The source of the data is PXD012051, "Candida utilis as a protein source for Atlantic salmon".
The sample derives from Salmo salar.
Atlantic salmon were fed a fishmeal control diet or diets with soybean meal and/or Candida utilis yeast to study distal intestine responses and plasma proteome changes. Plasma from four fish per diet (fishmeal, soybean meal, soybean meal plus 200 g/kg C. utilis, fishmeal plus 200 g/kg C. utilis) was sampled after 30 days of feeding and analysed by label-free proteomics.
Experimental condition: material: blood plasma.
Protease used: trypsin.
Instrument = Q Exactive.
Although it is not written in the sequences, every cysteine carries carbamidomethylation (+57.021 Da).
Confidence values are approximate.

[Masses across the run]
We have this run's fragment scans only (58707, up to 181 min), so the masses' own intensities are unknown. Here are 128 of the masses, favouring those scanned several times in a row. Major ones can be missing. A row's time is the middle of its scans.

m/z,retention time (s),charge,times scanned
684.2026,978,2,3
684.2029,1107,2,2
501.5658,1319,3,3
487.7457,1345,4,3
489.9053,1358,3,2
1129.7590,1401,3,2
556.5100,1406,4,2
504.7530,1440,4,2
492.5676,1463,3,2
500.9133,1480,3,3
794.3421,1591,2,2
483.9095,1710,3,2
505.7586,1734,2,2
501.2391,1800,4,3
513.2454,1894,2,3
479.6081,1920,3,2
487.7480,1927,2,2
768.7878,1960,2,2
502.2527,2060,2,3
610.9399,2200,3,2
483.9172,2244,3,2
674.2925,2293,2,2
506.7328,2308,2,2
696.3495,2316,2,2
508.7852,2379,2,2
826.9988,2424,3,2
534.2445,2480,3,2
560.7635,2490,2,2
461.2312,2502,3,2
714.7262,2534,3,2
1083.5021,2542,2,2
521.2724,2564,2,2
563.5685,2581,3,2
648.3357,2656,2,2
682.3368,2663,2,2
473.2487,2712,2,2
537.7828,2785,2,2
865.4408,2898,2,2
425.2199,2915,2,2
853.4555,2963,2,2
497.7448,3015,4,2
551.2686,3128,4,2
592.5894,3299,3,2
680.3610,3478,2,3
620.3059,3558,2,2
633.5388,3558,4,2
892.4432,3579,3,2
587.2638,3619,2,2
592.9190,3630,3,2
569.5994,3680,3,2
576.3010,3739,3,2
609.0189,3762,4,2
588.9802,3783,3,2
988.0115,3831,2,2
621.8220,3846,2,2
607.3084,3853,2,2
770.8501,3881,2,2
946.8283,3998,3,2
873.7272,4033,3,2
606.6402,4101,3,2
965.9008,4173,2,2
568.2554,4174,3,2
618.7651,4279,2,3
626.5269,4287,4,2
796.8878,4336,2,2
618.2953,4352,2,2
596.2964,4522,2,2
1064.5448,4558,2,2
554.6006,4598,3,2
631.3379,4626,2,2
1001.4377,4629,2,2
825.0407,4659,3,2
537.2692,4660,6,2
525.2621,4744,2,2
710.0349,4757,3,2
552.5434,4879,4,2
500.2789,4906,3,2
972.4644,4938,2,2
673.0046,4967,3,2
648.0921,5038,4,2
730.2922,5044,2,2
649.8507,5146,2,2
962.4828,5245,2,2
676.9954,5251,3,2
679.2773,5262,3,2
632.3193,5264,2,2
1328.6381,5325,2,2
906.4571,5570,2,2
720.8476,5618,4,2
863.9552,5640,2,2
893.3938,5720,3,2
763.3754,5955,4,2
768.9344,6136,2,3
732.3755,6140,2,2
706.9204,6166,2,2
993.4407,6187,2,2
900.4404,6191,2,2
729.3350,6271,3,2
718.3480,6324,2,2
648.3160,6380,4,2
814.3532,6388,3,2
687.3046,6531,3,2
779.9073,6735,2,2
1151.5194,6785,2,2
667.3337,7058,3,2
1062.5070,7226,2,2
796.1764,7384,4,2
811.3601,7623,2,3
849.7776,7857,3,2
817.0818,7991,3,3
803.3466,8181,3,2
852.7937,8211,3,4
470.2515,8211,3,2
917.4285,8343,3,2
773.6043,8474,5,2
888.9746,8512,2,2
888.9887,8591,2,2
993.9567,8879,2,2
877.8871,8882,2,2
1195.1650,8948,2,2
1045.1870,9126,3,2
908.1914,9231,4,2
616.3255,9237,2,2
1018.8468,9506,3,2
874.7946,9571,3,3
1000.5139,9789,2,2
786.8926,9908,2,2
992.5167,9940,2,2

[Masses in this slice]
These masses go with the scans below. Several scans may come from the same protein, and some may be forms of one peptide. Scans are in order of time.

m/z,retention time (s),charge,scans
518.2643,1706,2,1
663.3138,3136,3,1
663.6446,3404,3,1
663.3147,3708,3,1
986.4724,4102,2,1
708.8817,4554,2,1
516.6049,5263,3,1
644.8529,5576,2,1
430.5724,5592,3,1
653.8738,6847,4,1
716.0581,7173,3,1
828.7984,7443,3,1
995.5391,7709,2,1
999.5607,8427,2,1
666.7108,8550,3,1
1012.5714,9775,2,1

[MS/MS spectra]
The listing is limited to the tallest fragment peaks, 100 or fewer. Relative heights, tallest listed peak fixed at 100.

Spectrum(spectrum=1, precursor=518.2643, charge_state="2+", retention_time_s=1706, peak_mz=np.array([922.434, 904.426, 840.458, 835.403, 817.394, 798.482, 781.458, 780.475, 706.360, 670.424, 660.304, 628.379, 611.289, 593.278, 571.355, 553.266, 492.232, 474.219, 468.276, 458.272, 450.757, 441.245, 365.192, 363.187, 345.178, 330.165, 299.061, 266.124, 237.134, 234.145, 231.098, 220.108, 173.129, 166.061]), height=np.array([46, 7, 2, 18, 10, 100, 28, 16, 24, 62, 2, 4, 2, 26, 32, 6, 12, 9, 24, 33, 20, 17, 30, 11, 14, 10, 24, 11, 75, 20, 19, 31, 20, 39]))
Annotated peaks: 173.129 is a(2), 234.145 is y(2), 330.165 is b(3), 345.178 is y(3)-H2O, 363.187 is y(3), 474.219 is y(4)-H2O, 492.232 is y(4), 593.278 is y(5), 706.360 is y(6), 817.394 is y(7)-H2O, 835.403 is y(7), 904.426 is y(8)-H2O, 922.434 is y(8)
Peptide call: ISELTEESK
How sure: 0.99
Looks chimeric with: VHQVLPVSR/2 at m/z 517.81, with 237.134 is b(2), 365.192 is b(3), 458.272 is y(4), 571.355 is y(5), 670.424 is y(6), 798.482 is y(7)

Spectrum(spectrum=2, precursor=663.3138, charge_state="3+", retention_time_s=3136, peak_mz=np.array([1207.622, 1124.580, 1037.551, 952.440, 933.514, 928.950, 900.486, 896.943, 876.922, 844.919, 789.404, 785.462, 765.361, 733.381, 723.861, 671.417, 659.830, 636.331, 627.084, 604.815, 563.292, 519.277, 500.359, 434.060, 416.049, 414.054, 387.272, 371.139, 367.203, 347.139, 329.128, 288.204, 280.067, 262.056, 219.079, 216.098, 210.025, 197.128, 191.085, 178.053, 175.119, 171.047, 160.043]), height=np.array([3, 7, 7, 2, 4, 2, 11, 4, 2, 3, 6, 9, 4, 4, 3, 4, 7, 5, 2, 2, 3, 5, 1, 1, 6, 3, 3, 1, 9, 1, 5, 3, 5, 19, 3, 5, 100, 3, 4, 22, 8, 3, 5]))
Annotated peaks: 175.119 is y(1), 191.085 is a(2), 219.079 is b(2), 288.204 is y(2), 329.128 is b(3)-H2O, 347.139 is b(3), 387.272 is y(3), 500.359 is y(4), 519.277 is y(9)++, 671.417 is y(6), 785.462 is y(7), 876.922 is y(15)-NH3++, 900.486 is y(8), 928.950 is y(16)++, 1037.551 is y(9), 1124.580 is y(10), 1207.622 is y(11)-CH4SO
Peptide call: MSQLEQM(ox)SHDNGNLVLR
How sure: 0.99

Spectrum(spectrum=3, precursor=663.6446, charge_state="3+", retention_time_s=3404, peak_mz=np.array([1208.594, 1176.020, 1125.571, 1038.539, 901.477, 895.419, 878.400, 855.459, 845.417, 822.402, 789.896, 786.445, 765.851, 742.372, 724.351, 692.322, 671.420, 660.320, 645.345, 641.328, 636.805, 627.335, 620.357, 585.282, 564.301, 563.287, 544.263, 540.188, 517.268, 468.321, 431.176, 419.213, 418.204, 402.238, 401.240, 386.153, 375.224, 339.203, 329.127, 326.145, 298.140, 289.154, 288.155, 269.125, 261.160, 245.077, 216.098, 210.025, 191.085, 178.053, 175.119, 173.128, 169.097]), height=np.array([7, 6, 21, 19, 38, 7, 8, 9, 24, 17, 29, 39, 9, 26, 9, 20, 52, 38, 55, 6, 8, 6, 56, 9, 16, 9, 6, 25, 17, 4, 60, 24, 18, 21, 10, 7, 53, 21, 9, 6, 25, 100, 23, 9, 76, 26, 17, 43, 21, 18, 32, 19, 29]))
Compared with scan 2, the neutral mass is about 0.99 Da heavier. The peaks in common include scan 2's y(1) and y(6). Shifted by that mass: that scan's y(7) to 786.445, y(8) to 901.477, y(9) to 1038.539, y(10) to 1125.571.
Annotated peaks: 175.119 is y(1), 191.085 is a(2), 329.127 is b(3)-H2O, 563.287 is y(10)++, 636.805 is y(11)++, 671.420 is y(6), 692.322 is y(12)-NH3++, 786.445 is y(7), 901.477 is y(8), 1038.539 is y(9), 1125.571 is y(10)
Peptide call: MSQLEQM(ox)SHDN(deam)GNLVLR
How sure: 0.90

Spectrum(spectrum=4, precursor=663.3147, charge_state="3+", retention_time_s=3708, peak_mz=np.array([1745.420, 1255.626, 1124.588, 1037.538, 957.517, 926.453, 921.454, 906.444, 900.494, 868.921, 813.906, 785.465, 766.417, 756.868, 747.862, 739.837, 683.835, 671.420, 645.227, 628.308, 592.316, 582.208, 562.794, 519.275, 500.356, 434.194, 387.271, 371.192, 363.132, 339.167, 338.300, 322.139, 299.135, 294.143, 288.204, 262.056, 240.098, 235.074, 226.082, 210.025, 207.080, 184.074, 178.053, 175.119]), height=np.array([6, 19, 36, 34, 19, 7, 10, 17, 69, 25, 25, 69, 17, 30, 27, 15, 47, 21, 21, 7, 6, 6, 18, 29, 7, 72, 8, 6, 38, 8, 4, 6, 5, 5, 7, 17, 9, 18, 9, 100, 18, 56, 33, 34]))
The same precursor as scan 2, but 10 min later. A modification may sit on another residue here, which would move the fragments between the two sites. Shared peaks include that scan's y(3), y(4), y(6), y(7), y(8), y(9), y(9)++ and y(10).
Annotated peaks: 175.119 is y(1), 207.080 is a(2), 235.074 is b(2), 288.204 is y(2), 299.135 is b(3)-CH4SO, 363.132 is b(3), 371.192 is internal QLE, 387.271 is y(3), 500.356 is y(4), 519.275 is y(9)++, 562.794 is y(10)++, 628.308 is y(11)++, 671.420 is y(6), 683.835 is y(12)-NH3++, 747.862 is y(13)-H2O++, 756.868 is y(13)++, 785.465 is y(7), 868.921 is y(15)-NH3++, 900.494 is y(8), 1037.538 is y(9), 1124.588 is y(10), 1255.626 is y(11)
Peptide call: M(ox)SQLEQMSHDNGNLVLR
How sure: 0.99

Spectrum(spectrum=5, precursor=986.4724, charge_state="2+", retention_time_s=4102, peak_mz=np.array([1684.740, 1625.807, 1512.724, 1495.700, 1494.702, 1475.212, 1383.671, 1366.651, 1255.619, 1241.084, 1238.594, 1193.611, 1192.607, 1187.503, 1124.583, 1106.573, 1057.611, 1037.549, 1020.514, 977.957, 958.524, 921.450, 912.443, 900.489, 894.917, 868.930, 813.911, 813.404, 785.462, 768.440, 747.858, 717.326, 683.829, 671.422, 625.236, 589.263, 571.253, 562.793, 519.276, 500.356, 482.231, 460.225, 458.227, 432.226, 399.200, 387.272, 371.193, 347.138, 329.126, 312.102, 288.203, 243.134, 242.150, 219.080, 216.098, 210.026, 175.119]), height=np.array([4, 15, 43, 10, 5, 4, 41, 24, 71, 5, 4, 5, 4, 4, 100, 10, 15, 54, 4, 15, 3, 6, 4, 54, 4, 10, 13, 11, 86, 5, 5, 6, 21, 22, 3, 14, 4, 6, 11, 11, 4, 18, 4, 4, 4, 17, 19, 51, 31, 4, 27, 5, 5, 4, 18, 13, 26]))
Relative to scan 2, the neutral mass is about 15.99 Da lighter. The peaks in common include scan 2's y(3), y(4), y(6), y(7), y(8), y(9), y(9)++ and y(10).
Annotated peaks: 175.119 is y(1), 216.098 is internal SQ, 219.080 is b(2), 242.150 is internal QL, 243.134 is internal LE, 288.203 is y(2), 329.126 is b(3)-H2O, 347.138 is b(3), 371.193 is internal QLE, 387.272 is y(3), 399.200 is internal NGNL, 432.226 is a(4), 458.227 is internal SQLE, 460.225 is b(4), 500.356 is y(4), 519.276 is y(9)++, 562.793 is y(10)++, 571.253 is b(5)-H2O, 589.263 is b(5), 671.422 is y(6), 683.829 is y(12)-NH3++, 717.326 is b(6), 747.858 is y(13)-H2O++, 768.440 is y(7)-NH3, 785.462 is y(7), 813.404 is y(14)++, 813.911 is y(14)++ isotope, 868.930 is y(15)-NH3++, 900.489 is y(8), 912.443 is y(16)-NH3++, 977.957 is precursor-NH3++, 1020.514 is y(9)-NH3, 1037.549 is y(9), 1106.573 is y(10)-H2O, 1124.583 is y(10), 1238.594 is y(11)-NH3, 1255.619 is y(11), 1366.651 is y(12)-NH3, 1383.671 is y(12), 1494.702 is y(13)-H2O, 1495.700 is y(13)-NH3, 1512.724 is y(13), 1625.807 is y(14), 1684.740 is b(15)
Peptide call: MSQLEQMSHDNGNLVLR
How sure: 0.99

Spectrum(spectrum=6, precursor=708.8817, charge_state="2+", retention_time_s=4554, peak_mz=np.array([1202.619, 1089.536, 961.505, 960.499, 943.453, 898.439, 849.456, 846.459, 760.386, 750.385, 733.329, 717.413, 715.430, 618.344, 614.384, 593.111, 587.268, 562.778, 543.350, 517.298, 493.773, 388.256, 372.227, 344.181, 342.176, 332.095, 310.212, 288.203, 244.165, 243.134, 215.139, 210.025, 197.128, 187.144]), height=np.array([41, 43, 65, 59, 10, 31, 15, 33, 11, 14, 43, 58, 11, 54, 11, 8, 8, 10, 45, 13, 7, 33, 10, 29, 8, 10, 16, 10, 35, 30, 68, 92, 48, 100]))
Annotated peaks: 187.144 is a(2), 197.128 is b(2)-H2O, 215.139 is b(2), 243.134 is internal LE, 310.212 is b(3)-H2O, 344.181 is internal TLE, 388.256 is y(3), 517.298 is y(4), 618.344 is y(5), 717.413 is y(6), 846.459 is y(7), 960.499 is y(8), 961.505 is y(8) isotope, 1089.536 is y(9), 1202.619 is y(10)
Peptide call: ITLENEVTELQK
How sure: 0.99

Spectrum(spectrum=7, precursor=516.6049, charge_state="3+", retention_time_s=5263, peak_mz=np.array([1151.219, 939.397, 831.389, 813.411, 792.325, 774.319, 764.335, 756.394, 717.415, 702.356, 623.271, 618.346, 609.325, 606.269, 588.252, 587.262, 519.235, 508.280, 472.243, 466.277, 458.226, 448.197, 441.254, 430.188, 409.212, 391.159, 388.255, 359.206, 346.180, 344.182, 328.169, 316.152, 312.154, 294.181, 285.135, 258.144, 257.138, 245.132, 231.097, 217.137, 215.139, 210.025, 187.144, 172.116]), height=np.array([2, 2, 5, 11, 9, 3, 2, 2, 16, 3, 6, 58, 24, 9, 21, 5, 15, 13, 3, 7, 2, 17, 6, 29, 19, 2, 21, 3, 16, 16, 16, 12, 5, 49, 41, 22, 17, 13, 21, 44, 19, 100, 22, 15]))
Against scan 6, this peptide measures about 131.04 Da heavier. The peaks in common include that scan's y(3), y(5) and y(6). Moved by the same mass: scan 6's b(2) to 346.180 (b(3) here).
Annotated peaks: 217.137 is a(2), 245.132 is b(2), 258.144 is y(2)-NH3, 328.169 is b(3)-H2O, 344.182 is internal TLE, 346.180 is b(3), 359.206 is y(6)++, 388.255 is y(3), 441.254 is b(4)-H2O, 458.226 is internal TLEN, 472.243 is y(8)-NH3++, 618.346 is y(5), 702.356 is b(6), 717.415 is y(6), 831.389 is b(7)
Peptide call: MITLENEVTELQK
How sure: 0.99

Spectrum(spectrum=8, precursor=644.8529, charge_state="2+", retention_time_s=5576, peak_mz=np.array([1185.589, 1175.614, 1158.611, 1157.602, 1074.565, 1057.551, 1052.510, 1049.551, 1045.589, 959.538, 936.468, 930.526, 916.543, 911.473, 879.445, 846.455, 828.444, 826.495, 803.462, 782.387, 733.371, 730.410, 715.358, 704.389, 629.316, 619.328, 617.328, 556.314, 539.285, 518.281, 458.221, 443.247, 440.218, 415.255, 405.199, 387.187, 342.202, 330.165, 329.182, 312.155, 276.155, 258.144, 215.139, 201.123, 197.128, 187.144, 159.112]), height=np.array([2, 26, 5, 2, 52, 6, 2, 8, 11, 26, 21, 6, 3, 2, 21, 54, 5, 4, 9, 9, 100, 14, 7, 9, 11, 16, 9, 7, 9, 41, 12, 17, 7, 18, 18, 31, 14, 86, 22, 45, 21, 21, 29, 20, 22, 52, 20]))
Annotated peaks: 187.144 is a(2), 197.128 is b(2)-H2O, 201.123 is internal LS, 215.139 is b(2), 258.144 is y(2)-H2O, 276.155 is y(2), 312.155 is b(3)-H2O, 329.182 is internal LSQ, 330.165 is b(3), 342.202 is internal DLL, 387.187 is y(3)-H2O, 405.199 is y(3), 415.255 is a(4), 443.247 is b(4), 458.221 is internal SQLE, 518.281 is y(4), 629.316 is y(5)-NH3, 715.358 is y(6)-H2O, 733.371 is y(6), 828.444 is y(7)-H2O, 846.455 is y(7), 959.538 is y(8), 1074.565 is y(9), 1157.602 is y(10)-H2O, 1175.614 is y(10)
Peptide call: ITDLLSQLEEK
How sure: 0.99
Looks chimeric with: SVQQLQAQLGPYTEELK/3 at m/z 644.67, with 619.328 is y(5), 782.387 is y(6), 879.445 is y(7), 936.468 is y(8), 1049.551 is y(9)

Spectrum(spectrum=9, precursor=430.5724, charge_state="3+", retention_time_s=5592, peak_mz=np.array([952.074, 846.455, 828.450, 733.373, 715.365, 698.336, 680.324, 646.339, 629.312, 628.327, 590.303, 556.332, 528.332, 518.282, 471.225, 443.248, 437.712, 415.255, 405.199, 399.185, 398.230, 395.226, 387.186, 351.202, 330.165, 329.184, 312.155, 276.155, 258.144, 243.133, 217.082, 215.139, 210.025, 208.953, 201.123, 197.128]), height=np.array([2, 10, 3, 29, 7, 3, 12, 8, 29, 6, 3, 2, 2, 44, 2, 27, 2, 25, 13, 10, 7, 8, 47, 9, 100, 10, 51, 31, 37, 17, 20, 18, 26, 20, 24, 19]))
Annotated peaks: 197.128 is b(2)-H2O, 201.123 is internal LS, 215.139 is b(2), 217.082 is internal TD, 243.133 is internal LE, 258.144 is y(2)-H2O, 276.155 is y(2), 312.155 is b(3)-H2O, 329.184 is internal LSQ, 330.165 is b(3), 387.186 is y(3)-H2O, 405.199 is y(3), 415.255 is a(4), 443.248 is b(4), 518.282 is y(4), 556.332 is b(5), 628.327 is y(5)-H2O, 629.312 is y(5)-NH3, 646.339 is y(5), 715.365 is y(6)-H2O, 733.373 is y(6), 828.450 is y(7)-H2O, 846.455 is y(7)
Peptide call: ITDLLSQLEEK with an M+1 precursor
How sure: 0.99

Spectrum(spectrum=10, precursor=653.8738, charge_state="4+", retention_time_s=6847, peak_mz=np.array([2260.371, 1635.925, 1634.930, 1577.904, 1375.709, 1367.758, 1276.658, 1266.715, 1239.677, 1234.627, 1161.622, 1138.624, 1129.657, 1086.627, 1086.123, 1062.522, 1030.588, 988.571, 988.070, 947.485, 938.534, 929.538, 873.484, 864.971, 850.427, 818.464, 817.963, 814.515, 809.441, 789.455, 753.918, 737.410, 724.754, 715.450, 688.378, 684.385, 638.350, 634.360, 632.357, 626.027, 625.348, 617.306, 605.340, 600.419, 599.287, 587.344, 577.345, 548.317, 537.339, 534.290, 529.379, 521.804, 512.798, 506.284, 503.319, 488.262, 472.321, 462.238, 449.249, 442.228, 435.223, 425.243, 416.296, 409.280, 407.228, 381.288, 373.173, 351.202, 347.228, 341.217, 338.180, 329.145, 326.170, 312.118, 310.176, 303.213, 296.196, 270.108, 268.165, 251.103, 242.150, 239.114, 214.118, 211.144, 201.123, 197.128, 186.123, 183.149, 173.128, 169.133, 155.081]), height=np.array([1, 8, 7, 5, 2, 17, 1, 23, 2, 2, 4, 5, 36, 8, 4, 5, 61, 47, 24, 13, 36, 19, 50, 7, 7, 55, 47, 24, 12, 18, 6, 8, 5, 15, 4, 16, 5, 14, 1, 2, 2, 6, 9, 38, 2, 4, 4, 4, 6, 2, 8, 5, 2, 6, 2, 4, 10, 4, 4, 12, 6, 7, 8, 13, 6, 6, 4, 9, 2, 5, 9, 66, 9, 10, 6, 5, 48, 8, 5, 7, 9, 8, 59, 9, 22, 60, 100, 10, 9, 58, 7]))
Annotated peaks: 155.081 is internal GP, 169.133 is internal PV-CO, 173.128 is internal VT-CO, 183.149 is internal LP-CO, 186.123 is a(2), 197.128 is internal PV, 201.123 is internal VT, 211.144 is internal LP, 214.118 is b(2), 239.114 is internal TH, 242.150 is internal LQ, 268.165 is internal GPI, 296.196 is internal PVV, 303.213 is y(2), 312.118 is b(3)-NH3, 326.170 is internal DLP, 329.145 is b(3), 338.180 is internal THV, 341.217 is internal VLQ, 409.280 is internal LPVV, 416.296 is y(3), 442.228 is b(4), 449.249 is internal PITH, 529.379 is y(4), 537.339 is internal PVVLQ, 548.317 is internal PITHV, 600.419 is y(5), 625.348 is y(11)-NH3++, 626.027 is y(17)+++, 638.350 is b(6), 684.385 is y(12)++, 715.450 is y(6), 737.410 is b(7), 789.455 is y(14)++, 809.441 is y(15)-NH3++, 814.515 is y(7), 817.963 is y(15)++, 818.464 is y(15)++ isotope, 873.484 is y(16)-NH3++, 929.538 is y(8), 938.534 is y(17)++, 988.070 is y(18)++, 988.571 is y(18)++ isotope, 1030.588 is y(9), 1086.123 is y(20)++, 1086.627 is y(20)++ isotope, 1129.657 is y(10), 1266.715 is y(11), 1367.758 is y(12), 1577.904 is y(14), 1634.930 is y(15), 1635.925 is y(15) isotope
Peptide call: NVDLPVVLQGPITHVTDVDAILRK
How sure: 0.99

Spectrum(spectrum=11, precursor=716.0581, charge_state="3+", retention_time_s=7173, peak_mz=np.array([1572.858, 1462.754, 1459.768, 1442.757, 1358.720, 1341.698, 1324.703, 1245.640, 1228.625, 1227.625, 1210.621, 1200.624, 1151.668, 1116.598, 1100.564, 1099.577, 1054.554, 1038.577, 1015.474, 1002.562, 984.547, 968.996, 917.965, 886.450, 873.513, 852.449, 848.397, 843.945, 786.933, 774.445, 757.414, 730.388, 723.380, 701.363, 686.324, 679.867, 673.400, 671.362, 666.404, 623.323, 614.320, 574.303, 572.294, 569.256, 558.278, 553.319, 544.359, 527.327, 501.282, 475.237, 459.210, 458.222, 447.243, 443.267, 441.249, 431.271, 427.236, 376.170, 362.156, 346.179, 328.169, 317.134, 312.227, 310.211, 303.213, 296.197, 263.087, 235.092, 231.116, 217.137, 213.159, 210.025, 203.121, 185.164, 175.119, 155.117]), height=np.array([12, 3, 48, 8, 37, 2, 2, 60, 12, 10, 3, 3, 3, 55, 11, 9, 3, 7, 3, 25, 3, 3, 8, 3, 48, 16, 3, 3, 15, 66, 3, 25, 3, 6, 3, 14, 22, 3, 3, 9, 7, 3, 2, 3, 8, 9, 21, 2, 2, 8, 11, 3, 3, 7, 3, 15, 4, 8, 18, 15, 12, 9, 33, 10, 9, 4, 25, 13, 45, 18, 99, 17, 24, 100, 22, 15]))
Annotated peaks: 175.119 is y(1), 185.164 is a(2), 203.121 is internal VM-CO, 213.159 is b(2), 231.116 is internal VM, 235.092 is internal MM-CO, 263.087 is internal MM, 303.213 is y(2), 312.227 is b(3), 328.169 is internal MIT-H2O, 346.179 is internal MIT, 362.156 is internal VMM, 376.170 is internal MMI, 431.271 is y(3), 443.267 is b(4), 458.222 is internal TLEN, 459.210 is internal EVTE, 475.237 is internal VMMI, 527.327 is y(4)-NH3, 544.359 is y(4), 574.303 is b(5), 614.320 is y(10)-H2O++, 623.323 is y(10)++, 673.400 is y(5), 679.867 is y(11)++, 730.388 is y(12)++, 757.414 is y(6)-NH3, 774.445 is y(6), 786.933 is y(13)++, 843.945 is y(14)-NH3++, 852.449 is y(14)++, 873.513 is y(7), 917.965 is y(15)++, 984.547 is y(8)-H2O, 1002.562 is y(8), 1099.577 is y(9)-NH3, 1116.598 is y(9), 1227.625 is y(10)-H2O, 1228.625 is y(10)-H2O isotope, 1245.640 is y(10), 1341.698 is y(11)-NH3, 1358.720 is y(11), 1442.757 is y(12)-NH3, 1459.768 is y(12), 1572.858 is y(13)
Peptide call: IVVMMITLENEVTELQKR
How sure: 0.99

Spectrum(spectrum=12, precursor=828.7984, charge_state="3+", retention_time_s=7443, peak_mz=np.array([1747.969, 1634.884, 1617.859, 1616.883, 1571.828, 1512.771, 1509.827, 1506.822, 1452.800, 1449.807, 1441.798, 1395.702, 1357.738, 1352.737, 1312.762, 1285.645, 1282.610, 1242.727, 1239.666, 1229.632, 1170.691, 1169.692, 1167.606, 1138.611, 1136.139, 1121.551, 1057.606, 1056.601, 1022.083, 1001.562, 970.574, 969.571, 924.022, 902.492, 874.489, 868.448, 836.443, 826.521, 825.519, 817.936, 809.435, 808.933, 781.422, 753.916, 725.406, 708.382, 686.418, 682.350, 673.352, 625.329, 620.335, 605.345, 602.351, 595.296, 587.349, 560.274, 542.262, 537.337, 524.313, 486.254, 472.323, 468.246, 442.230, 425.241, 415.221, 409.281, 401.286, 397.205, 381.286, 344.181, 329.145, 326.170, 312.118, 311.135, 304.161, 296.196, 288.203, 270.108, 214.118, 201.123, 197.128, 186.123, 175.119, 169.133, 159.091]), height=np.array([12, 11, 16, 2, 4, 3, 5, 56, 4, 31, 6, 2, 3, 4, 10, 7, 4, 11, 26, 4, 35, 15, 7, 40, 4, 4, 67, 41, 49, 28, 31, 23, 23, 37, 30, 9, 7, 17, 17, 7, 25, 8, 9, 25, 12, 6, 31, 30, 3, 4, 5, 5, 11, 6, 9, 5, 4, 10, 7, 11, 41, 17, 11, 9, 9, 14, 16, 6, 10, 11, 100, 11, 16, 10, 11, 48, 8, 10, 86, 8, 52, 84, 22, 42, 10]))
Relative to scan 10, this peptide measures about 128.09 Da lighter. Recurring here: that scan's b(2), b(3) and b(4). Moved by the same mass: scan 10's y(2) to 175.119 (y(1) here), y(3) to 288.203 (y(2) here), y(4) to 401.286 (y(3) here), y(5) to 472.323 (y(4) here), y(6) to 587.349 (y(5) here).
Annotated peaks: 169.133 is internal PV-CO, 175.119 is y(1), 186.123 is a(2), 197.128 is internal PV, 201.123 is internal VT, 214.118 is b(2), 288.203 is y(2), 296.196 is internal PVV, 311.135 is b(3)-H2O, 312.118 is b(3)-NH3, 326.170 is internal DLP, 329.145 is b(3), 401.286 is y(3), 409.281 is internal LPVV, 425.241 is internal VDLP, 442.230 is b(4), 472.323 is y(4), 537.337 is internal PVVLQ, 587.349 is y(5), 620.335 is y(11)++, 686.418 is y(6), 725.406 is y(13)++, 753.916 is y(14)++, 808.933 is y(15)-H2O++, 809.435 is y(15)-NH3++, 874.489 is y(16)++, 902.492 is y(8), 924.022 is y(17)++, 1001.562 is y(9), 1022.083 is y(19)++, 1136.139 is y(21)++, 1138.611 is y(10), 1239.666 is y(11), 1449.807 is y(13), 1506.822 is y(14), 1616.883 is y(15)-H2O, 1617.859 is y(15)-NH3, 1634.884 is y(15), 1747.969 is y(16)
Peptide call: NVDLPVVLQGPITHVTDVDAILR
How sure: 0.99

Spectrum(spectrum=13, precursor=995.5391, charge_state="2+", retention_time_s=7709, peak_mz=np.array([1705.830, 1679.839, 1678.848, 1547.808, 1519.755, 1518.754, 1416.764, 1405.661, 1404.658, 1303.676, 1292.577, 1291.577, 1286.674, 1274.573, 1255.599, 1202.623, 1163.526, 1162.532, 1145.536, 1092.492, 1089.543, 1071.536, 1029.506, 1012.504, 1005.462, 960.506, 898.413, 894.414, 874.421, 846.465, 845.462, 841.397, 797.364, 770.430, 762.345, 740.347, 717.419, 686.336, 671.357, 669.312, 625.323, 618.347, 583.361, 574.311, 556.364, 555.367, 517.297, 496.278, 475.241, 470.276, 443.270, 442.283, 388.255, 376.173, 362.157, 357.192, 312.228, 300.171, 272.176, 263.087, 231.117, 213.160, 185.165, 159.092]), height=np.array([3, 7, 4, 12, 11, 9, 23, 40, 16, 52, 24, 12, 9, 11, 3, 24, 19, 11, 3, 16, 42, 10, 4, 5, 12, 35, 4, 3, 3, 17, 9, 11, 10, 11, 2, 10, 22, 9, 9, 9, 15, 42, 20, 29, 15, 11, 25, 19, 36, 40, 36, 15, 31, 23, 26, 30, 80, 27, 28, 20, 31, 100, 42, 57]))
Compared with scan 11, the neutral mass is about 156.09 Da lighter. Shared peaks include that scan's b(2), b(3), b(4) and b(5). Moved by the same mass: that scan's y(6) to 618.347 (y(5) here), y(7) to 717.419 (y(6) here), y(8) to 846.465 (y(7) here), y(9) to 960.506 (y(8) here), y(10) to 1089.543 (y(9) here).
Annotated peaks: 185.165 is a(2), 213.160 is b(2), 231.117 is internal VM, 263.087 is internal MM, 312.228 is b(3), 362.157 is internal VMM, 376.173 is internal MMI, 388.255 is y(3), 443.270 is b(4), 475.241 is internal VMMI, 517.297 is y(4), 574.311 is b(5), 618.347 is y(5), 717.419 is y(6), 770.430 is b(7)-H2O, 846.465 is y(7), 960.506 is y(8), 1071.536 is y(9)-H2O, 1089.543 is y(9), 1202.623 is y(10), 1303.676 is y(11), 1416.764 is y(12), 1547.808 is y(13), 1678.848 is y(14), 1679.839 is y(14) isotope
Peptide call: IVVMMITLENEVTELQK
How sure: 0.90
Looks chimeric with: LGIWIIEASYTDEFTTK/2 at m/z 994.01, with 470.276 is b(4), 496.278 is y(4), 583.361 is b(5), 625.323 is y(5), 740.347 is y(6), 841.397 is y(7), 1162.532 is y(10), 1291.577 is y(11), 1404.658 is y(12)

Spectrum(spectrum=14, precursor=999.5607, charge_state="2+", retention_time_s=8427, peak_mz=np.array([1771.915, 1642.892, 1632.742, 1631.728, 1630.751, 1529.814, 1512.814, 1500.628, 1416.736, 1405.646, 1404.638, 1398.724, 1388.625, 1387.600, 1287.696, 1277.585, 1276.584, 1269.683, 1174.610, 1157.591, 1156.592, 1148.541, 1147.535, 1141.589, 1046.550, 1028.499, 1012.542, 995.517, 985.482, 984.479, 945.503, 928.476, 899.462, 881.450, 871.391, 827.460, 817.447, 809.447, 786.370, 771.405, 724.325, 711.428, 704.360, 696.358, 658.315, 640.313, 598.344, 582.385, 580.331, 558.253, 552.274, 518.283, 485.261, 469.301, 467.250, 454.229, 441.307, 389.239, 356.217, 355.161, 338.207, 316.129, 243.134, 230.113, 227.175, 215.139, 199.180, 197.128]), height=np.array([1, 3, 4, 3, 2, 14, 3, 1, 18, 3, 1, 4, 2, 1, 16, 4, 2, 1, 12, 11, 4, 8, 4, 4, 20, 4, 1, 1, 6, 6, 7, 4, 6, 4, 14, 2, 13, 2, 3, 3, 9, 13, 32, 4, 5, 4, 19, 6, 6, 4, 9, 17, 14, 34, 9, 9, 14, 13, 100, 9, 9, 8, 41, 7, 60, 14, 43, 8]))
Annotated peaks: 199.180 is a(2), 215.139 is internal LE-CO, 227.175 is b(2), 230.113 is internal QT, 243.134 is internal LE, 316.129 is internal WE, 338.207 is b(3)-H2O, 356.217 is b(3), 389.239 is y(3), 441.307 is a(4), 469.301 is b(4), 485.261 is internal EIIE, 518.283 is y(4), 558.253 is internal WELE, 582.385 is b(5), 704.360 is y(5), 711.428 is b(6), 817.447 is y(6), 928.476 is y(7)-NH3, 945.503 is y(7), 1046.550 is y(8), 1156.592 is y(9)-H2O, 1157.591 is y(9)-NH3, 1174.610 is y(9), 1269.683 is y(10)-H2O, 1287.696 is y(10), 1398.724 is y(11)-H2O, 1416.736 is y(11), 1529.814 is y(12), 1642.892 is y(13)
Peptide call: ILEIIELQTQIWELEK
How sure: 0.99

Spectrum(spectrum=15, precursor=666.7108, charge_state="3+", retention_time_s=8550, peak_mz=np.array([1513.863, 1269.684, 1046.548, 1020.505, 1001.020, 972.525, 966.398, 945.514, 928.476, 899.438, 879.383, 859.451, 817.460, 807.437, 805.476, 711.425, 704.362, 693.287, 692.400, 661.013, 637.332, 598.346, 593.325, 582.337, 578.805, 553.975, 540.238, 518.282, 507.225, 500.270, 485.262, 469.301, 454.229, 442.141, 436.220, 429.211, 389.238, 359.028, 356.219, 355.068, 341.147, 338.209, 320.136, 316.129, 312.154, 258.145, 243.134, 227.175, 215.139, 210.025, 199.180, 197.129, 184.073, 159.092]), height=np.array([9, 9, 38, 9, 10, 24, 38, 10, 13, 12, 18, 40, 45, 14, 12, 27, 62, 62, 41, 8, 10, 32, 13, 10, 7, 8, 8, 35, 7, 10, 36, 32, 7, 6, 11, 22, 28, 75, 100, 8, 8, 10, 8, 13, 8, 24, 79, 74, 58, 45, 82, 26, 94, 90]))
The same neutral mass as scan 14, in a different charge state, but 2 min later. The peaks in common include that scan's b(3), b(4), b(6), y(3), y(4), y(5), y(7) and y(8).
Annotated peaks: 159.092 is imm W, 199.180 is a(2), 215.139 is internal LE-CO, 227.175 is b(2), 243.134 is internal LE, 258.145 is y(2)-H2O, 316.129 is internal WE, 338.209 is b(3)-H2O, 356.219 is b(3), 389.238 is y(3), 429.211 is internal IWE, 469.301 is b(4), 485.262 is internal EIIE, 500.270 is y(4)-H2O, 518.282 is y(4), 578.805 is y(9)-H2O++, 704.362 is y(5), 711.425 is b(6), 928.476 is y(7)-NH3, 945.514 is y(7), 1046.548 is y(8), 1269.684 is y(10)-H2O
Peptide call: ILEIIELQTQIWELEK
How sure: 0.99

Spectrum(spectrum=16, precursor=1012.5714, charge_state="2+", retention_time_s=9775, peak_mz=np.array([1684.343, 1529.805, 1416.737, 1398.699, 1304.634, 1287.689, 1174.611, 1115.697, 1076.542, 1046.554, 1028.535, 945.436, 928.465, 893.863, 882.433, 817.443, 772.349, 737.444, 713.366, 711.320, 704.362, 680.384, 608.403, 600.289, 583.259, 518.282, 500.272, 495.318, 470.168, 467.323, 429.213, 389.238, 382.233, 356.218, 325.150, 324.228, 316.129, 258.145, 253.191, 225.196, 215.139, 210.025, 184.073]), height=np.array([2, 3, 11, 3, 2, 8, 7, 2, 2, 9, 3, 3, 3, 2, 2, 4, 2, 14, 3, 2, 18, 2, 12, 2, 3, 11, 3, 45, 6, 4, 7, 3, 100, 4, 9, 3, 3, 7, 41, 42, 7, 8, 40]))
Relative to scan 15, this peptide measures about 26.02 Da heavier. Recurring here: scan 15's y(3), y(4), y(5) and y(8). Moved by the same mass: scan 15's b(2) to 253.191, b(3) to 382.233, b(4) to 495.318, b(6) to 737.444.
Annotated peaks: 225.196 is a(2), 253.191 is b(2), 258.145 is y(2)-H2O, 316.129 is internal WE, 356.218 is internal LEI, 382.233 is b(3), 389.238 is y(3), 429.213 is internal IWE, 467.323 is a(4), 495.318 is b(4), 500.272 is y(4)-H2O, 518.282 is y(4), 608.403 is b(5), 704.362 is y(5), 737.444 is b(6), 817.443 is y(6), 1028.535 is y(8)-H2O, 1046.554 is y(8), 1174.611 is y(9), 1287.689 is y(10), 1416.737 is y(11), 1529.805 is y(12)
Peptide call: (+26)-ILEIIELQTQIWELEK
How sure: 0.90

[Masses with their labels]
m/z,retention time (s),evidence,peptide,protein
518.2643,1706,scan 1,ISELTEESK,Leucine-rich repeat-containing protein DDB_G0290503 isoform X1 (A0ABM3CUI0)
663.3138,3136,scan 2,MSQLEQM(ox)SHDNGNLVLR,Leucine-rich repeat-containing protein DDB_G0290503 isoform X1 (A0ABM3CUI0)
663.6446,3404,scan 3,MSQLEQM(ox)SHDN(deam)GNLVLR,Leucine-rich repeat-containing protein DDB_G0290503 isoform X1 (A0ABM3CUI0)
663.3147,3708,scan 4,M(ox)SQLEQMSHDNGNLVLR,Leucine-rich repeat-containing protein DDB_G0290503 isoform X1 (A0ABM3CUI0)
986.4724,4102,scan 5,MSQLEQMSHDNGNLVLR,Leucine-rich repeat-containing protein DDB_G0290503 isoform X1 (A0ABM3CUI0)
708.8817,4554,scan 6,ITLENEVTELQK,Leucine-rich repeat-containing protein DDB_G0290503 isoform X1 (A0ABM3CUI0)
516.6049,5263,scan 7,MITLENEVTELQK,Leucine-rich repeat-containing protein DDB_G0290503 isoform X1 (A0ABM3CUI0)
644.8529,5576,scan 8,ITDLLSQLEEK,Leucine-rich repeat-containing protein DDB_G0290503 isoform X1 (A0ABM3CUI0)
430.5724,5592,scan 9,ITDLLSQLEEK with an M+1 precursor,Leucine-rich repeat-containing protein DDB_G0290503 isoform X1 (A0ABM3CUI0)
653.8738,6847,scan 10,NVDLPVVLQGPITHVTDVDAILRK,Leucine-rich repeat-containing protein DDB_G0290503 isoform X1 (A0ABM3CUI0)
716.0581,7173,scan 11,IVVMMITLENEVTELQKR,Leucine-rich repeat-containing protein DDB_G0290503 isoform X1 (A0ABM3CUI0)
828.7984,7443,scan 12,NVDLPVVLQGPITHVTDVDAILR,Leucine-rich repeat-containing protein DDB_G0290503 isoform X1 (A0ABM3CUI0)
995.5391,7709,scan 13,IVVMMITLENEVTELQK,Leucine-rich repeat-containing protein DDB_G0290503 isoform X1 (A0ABM3CUI0)
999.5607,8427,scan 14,ILEIIELQTQIWELEK,Leucine-rich repeat-containing protein DDB_G0290503 isoform X1 (A0ABM3CUI0)
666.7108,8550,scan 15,ILEIIELQTQIWELEK,Leucine-rich repeat-containing protein DDB_G0290503 isoform X1 (A0ABM3CUI0)
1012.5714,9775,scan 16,(+26)-ILEIIELQTQIWELEK,Leucine-rich repeat-containing protein DDB_G0290503 isoform X1 (A0ABM3CUI0)

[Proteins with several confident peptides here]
- Scans 1, 2, 3, 4, 5, 6, 7, 8, 9, 10, 11, 12, 13, 14, 15 and 16: 10 peptides of Leucine-rich repeat-containing protein DDB_G0290503 isoform X1 (LOC106569441, A0ABM3CUI0). These scans cover residues 43-66, 149-165, 189-199, 220-235 and 272-298 of its 2322 residues.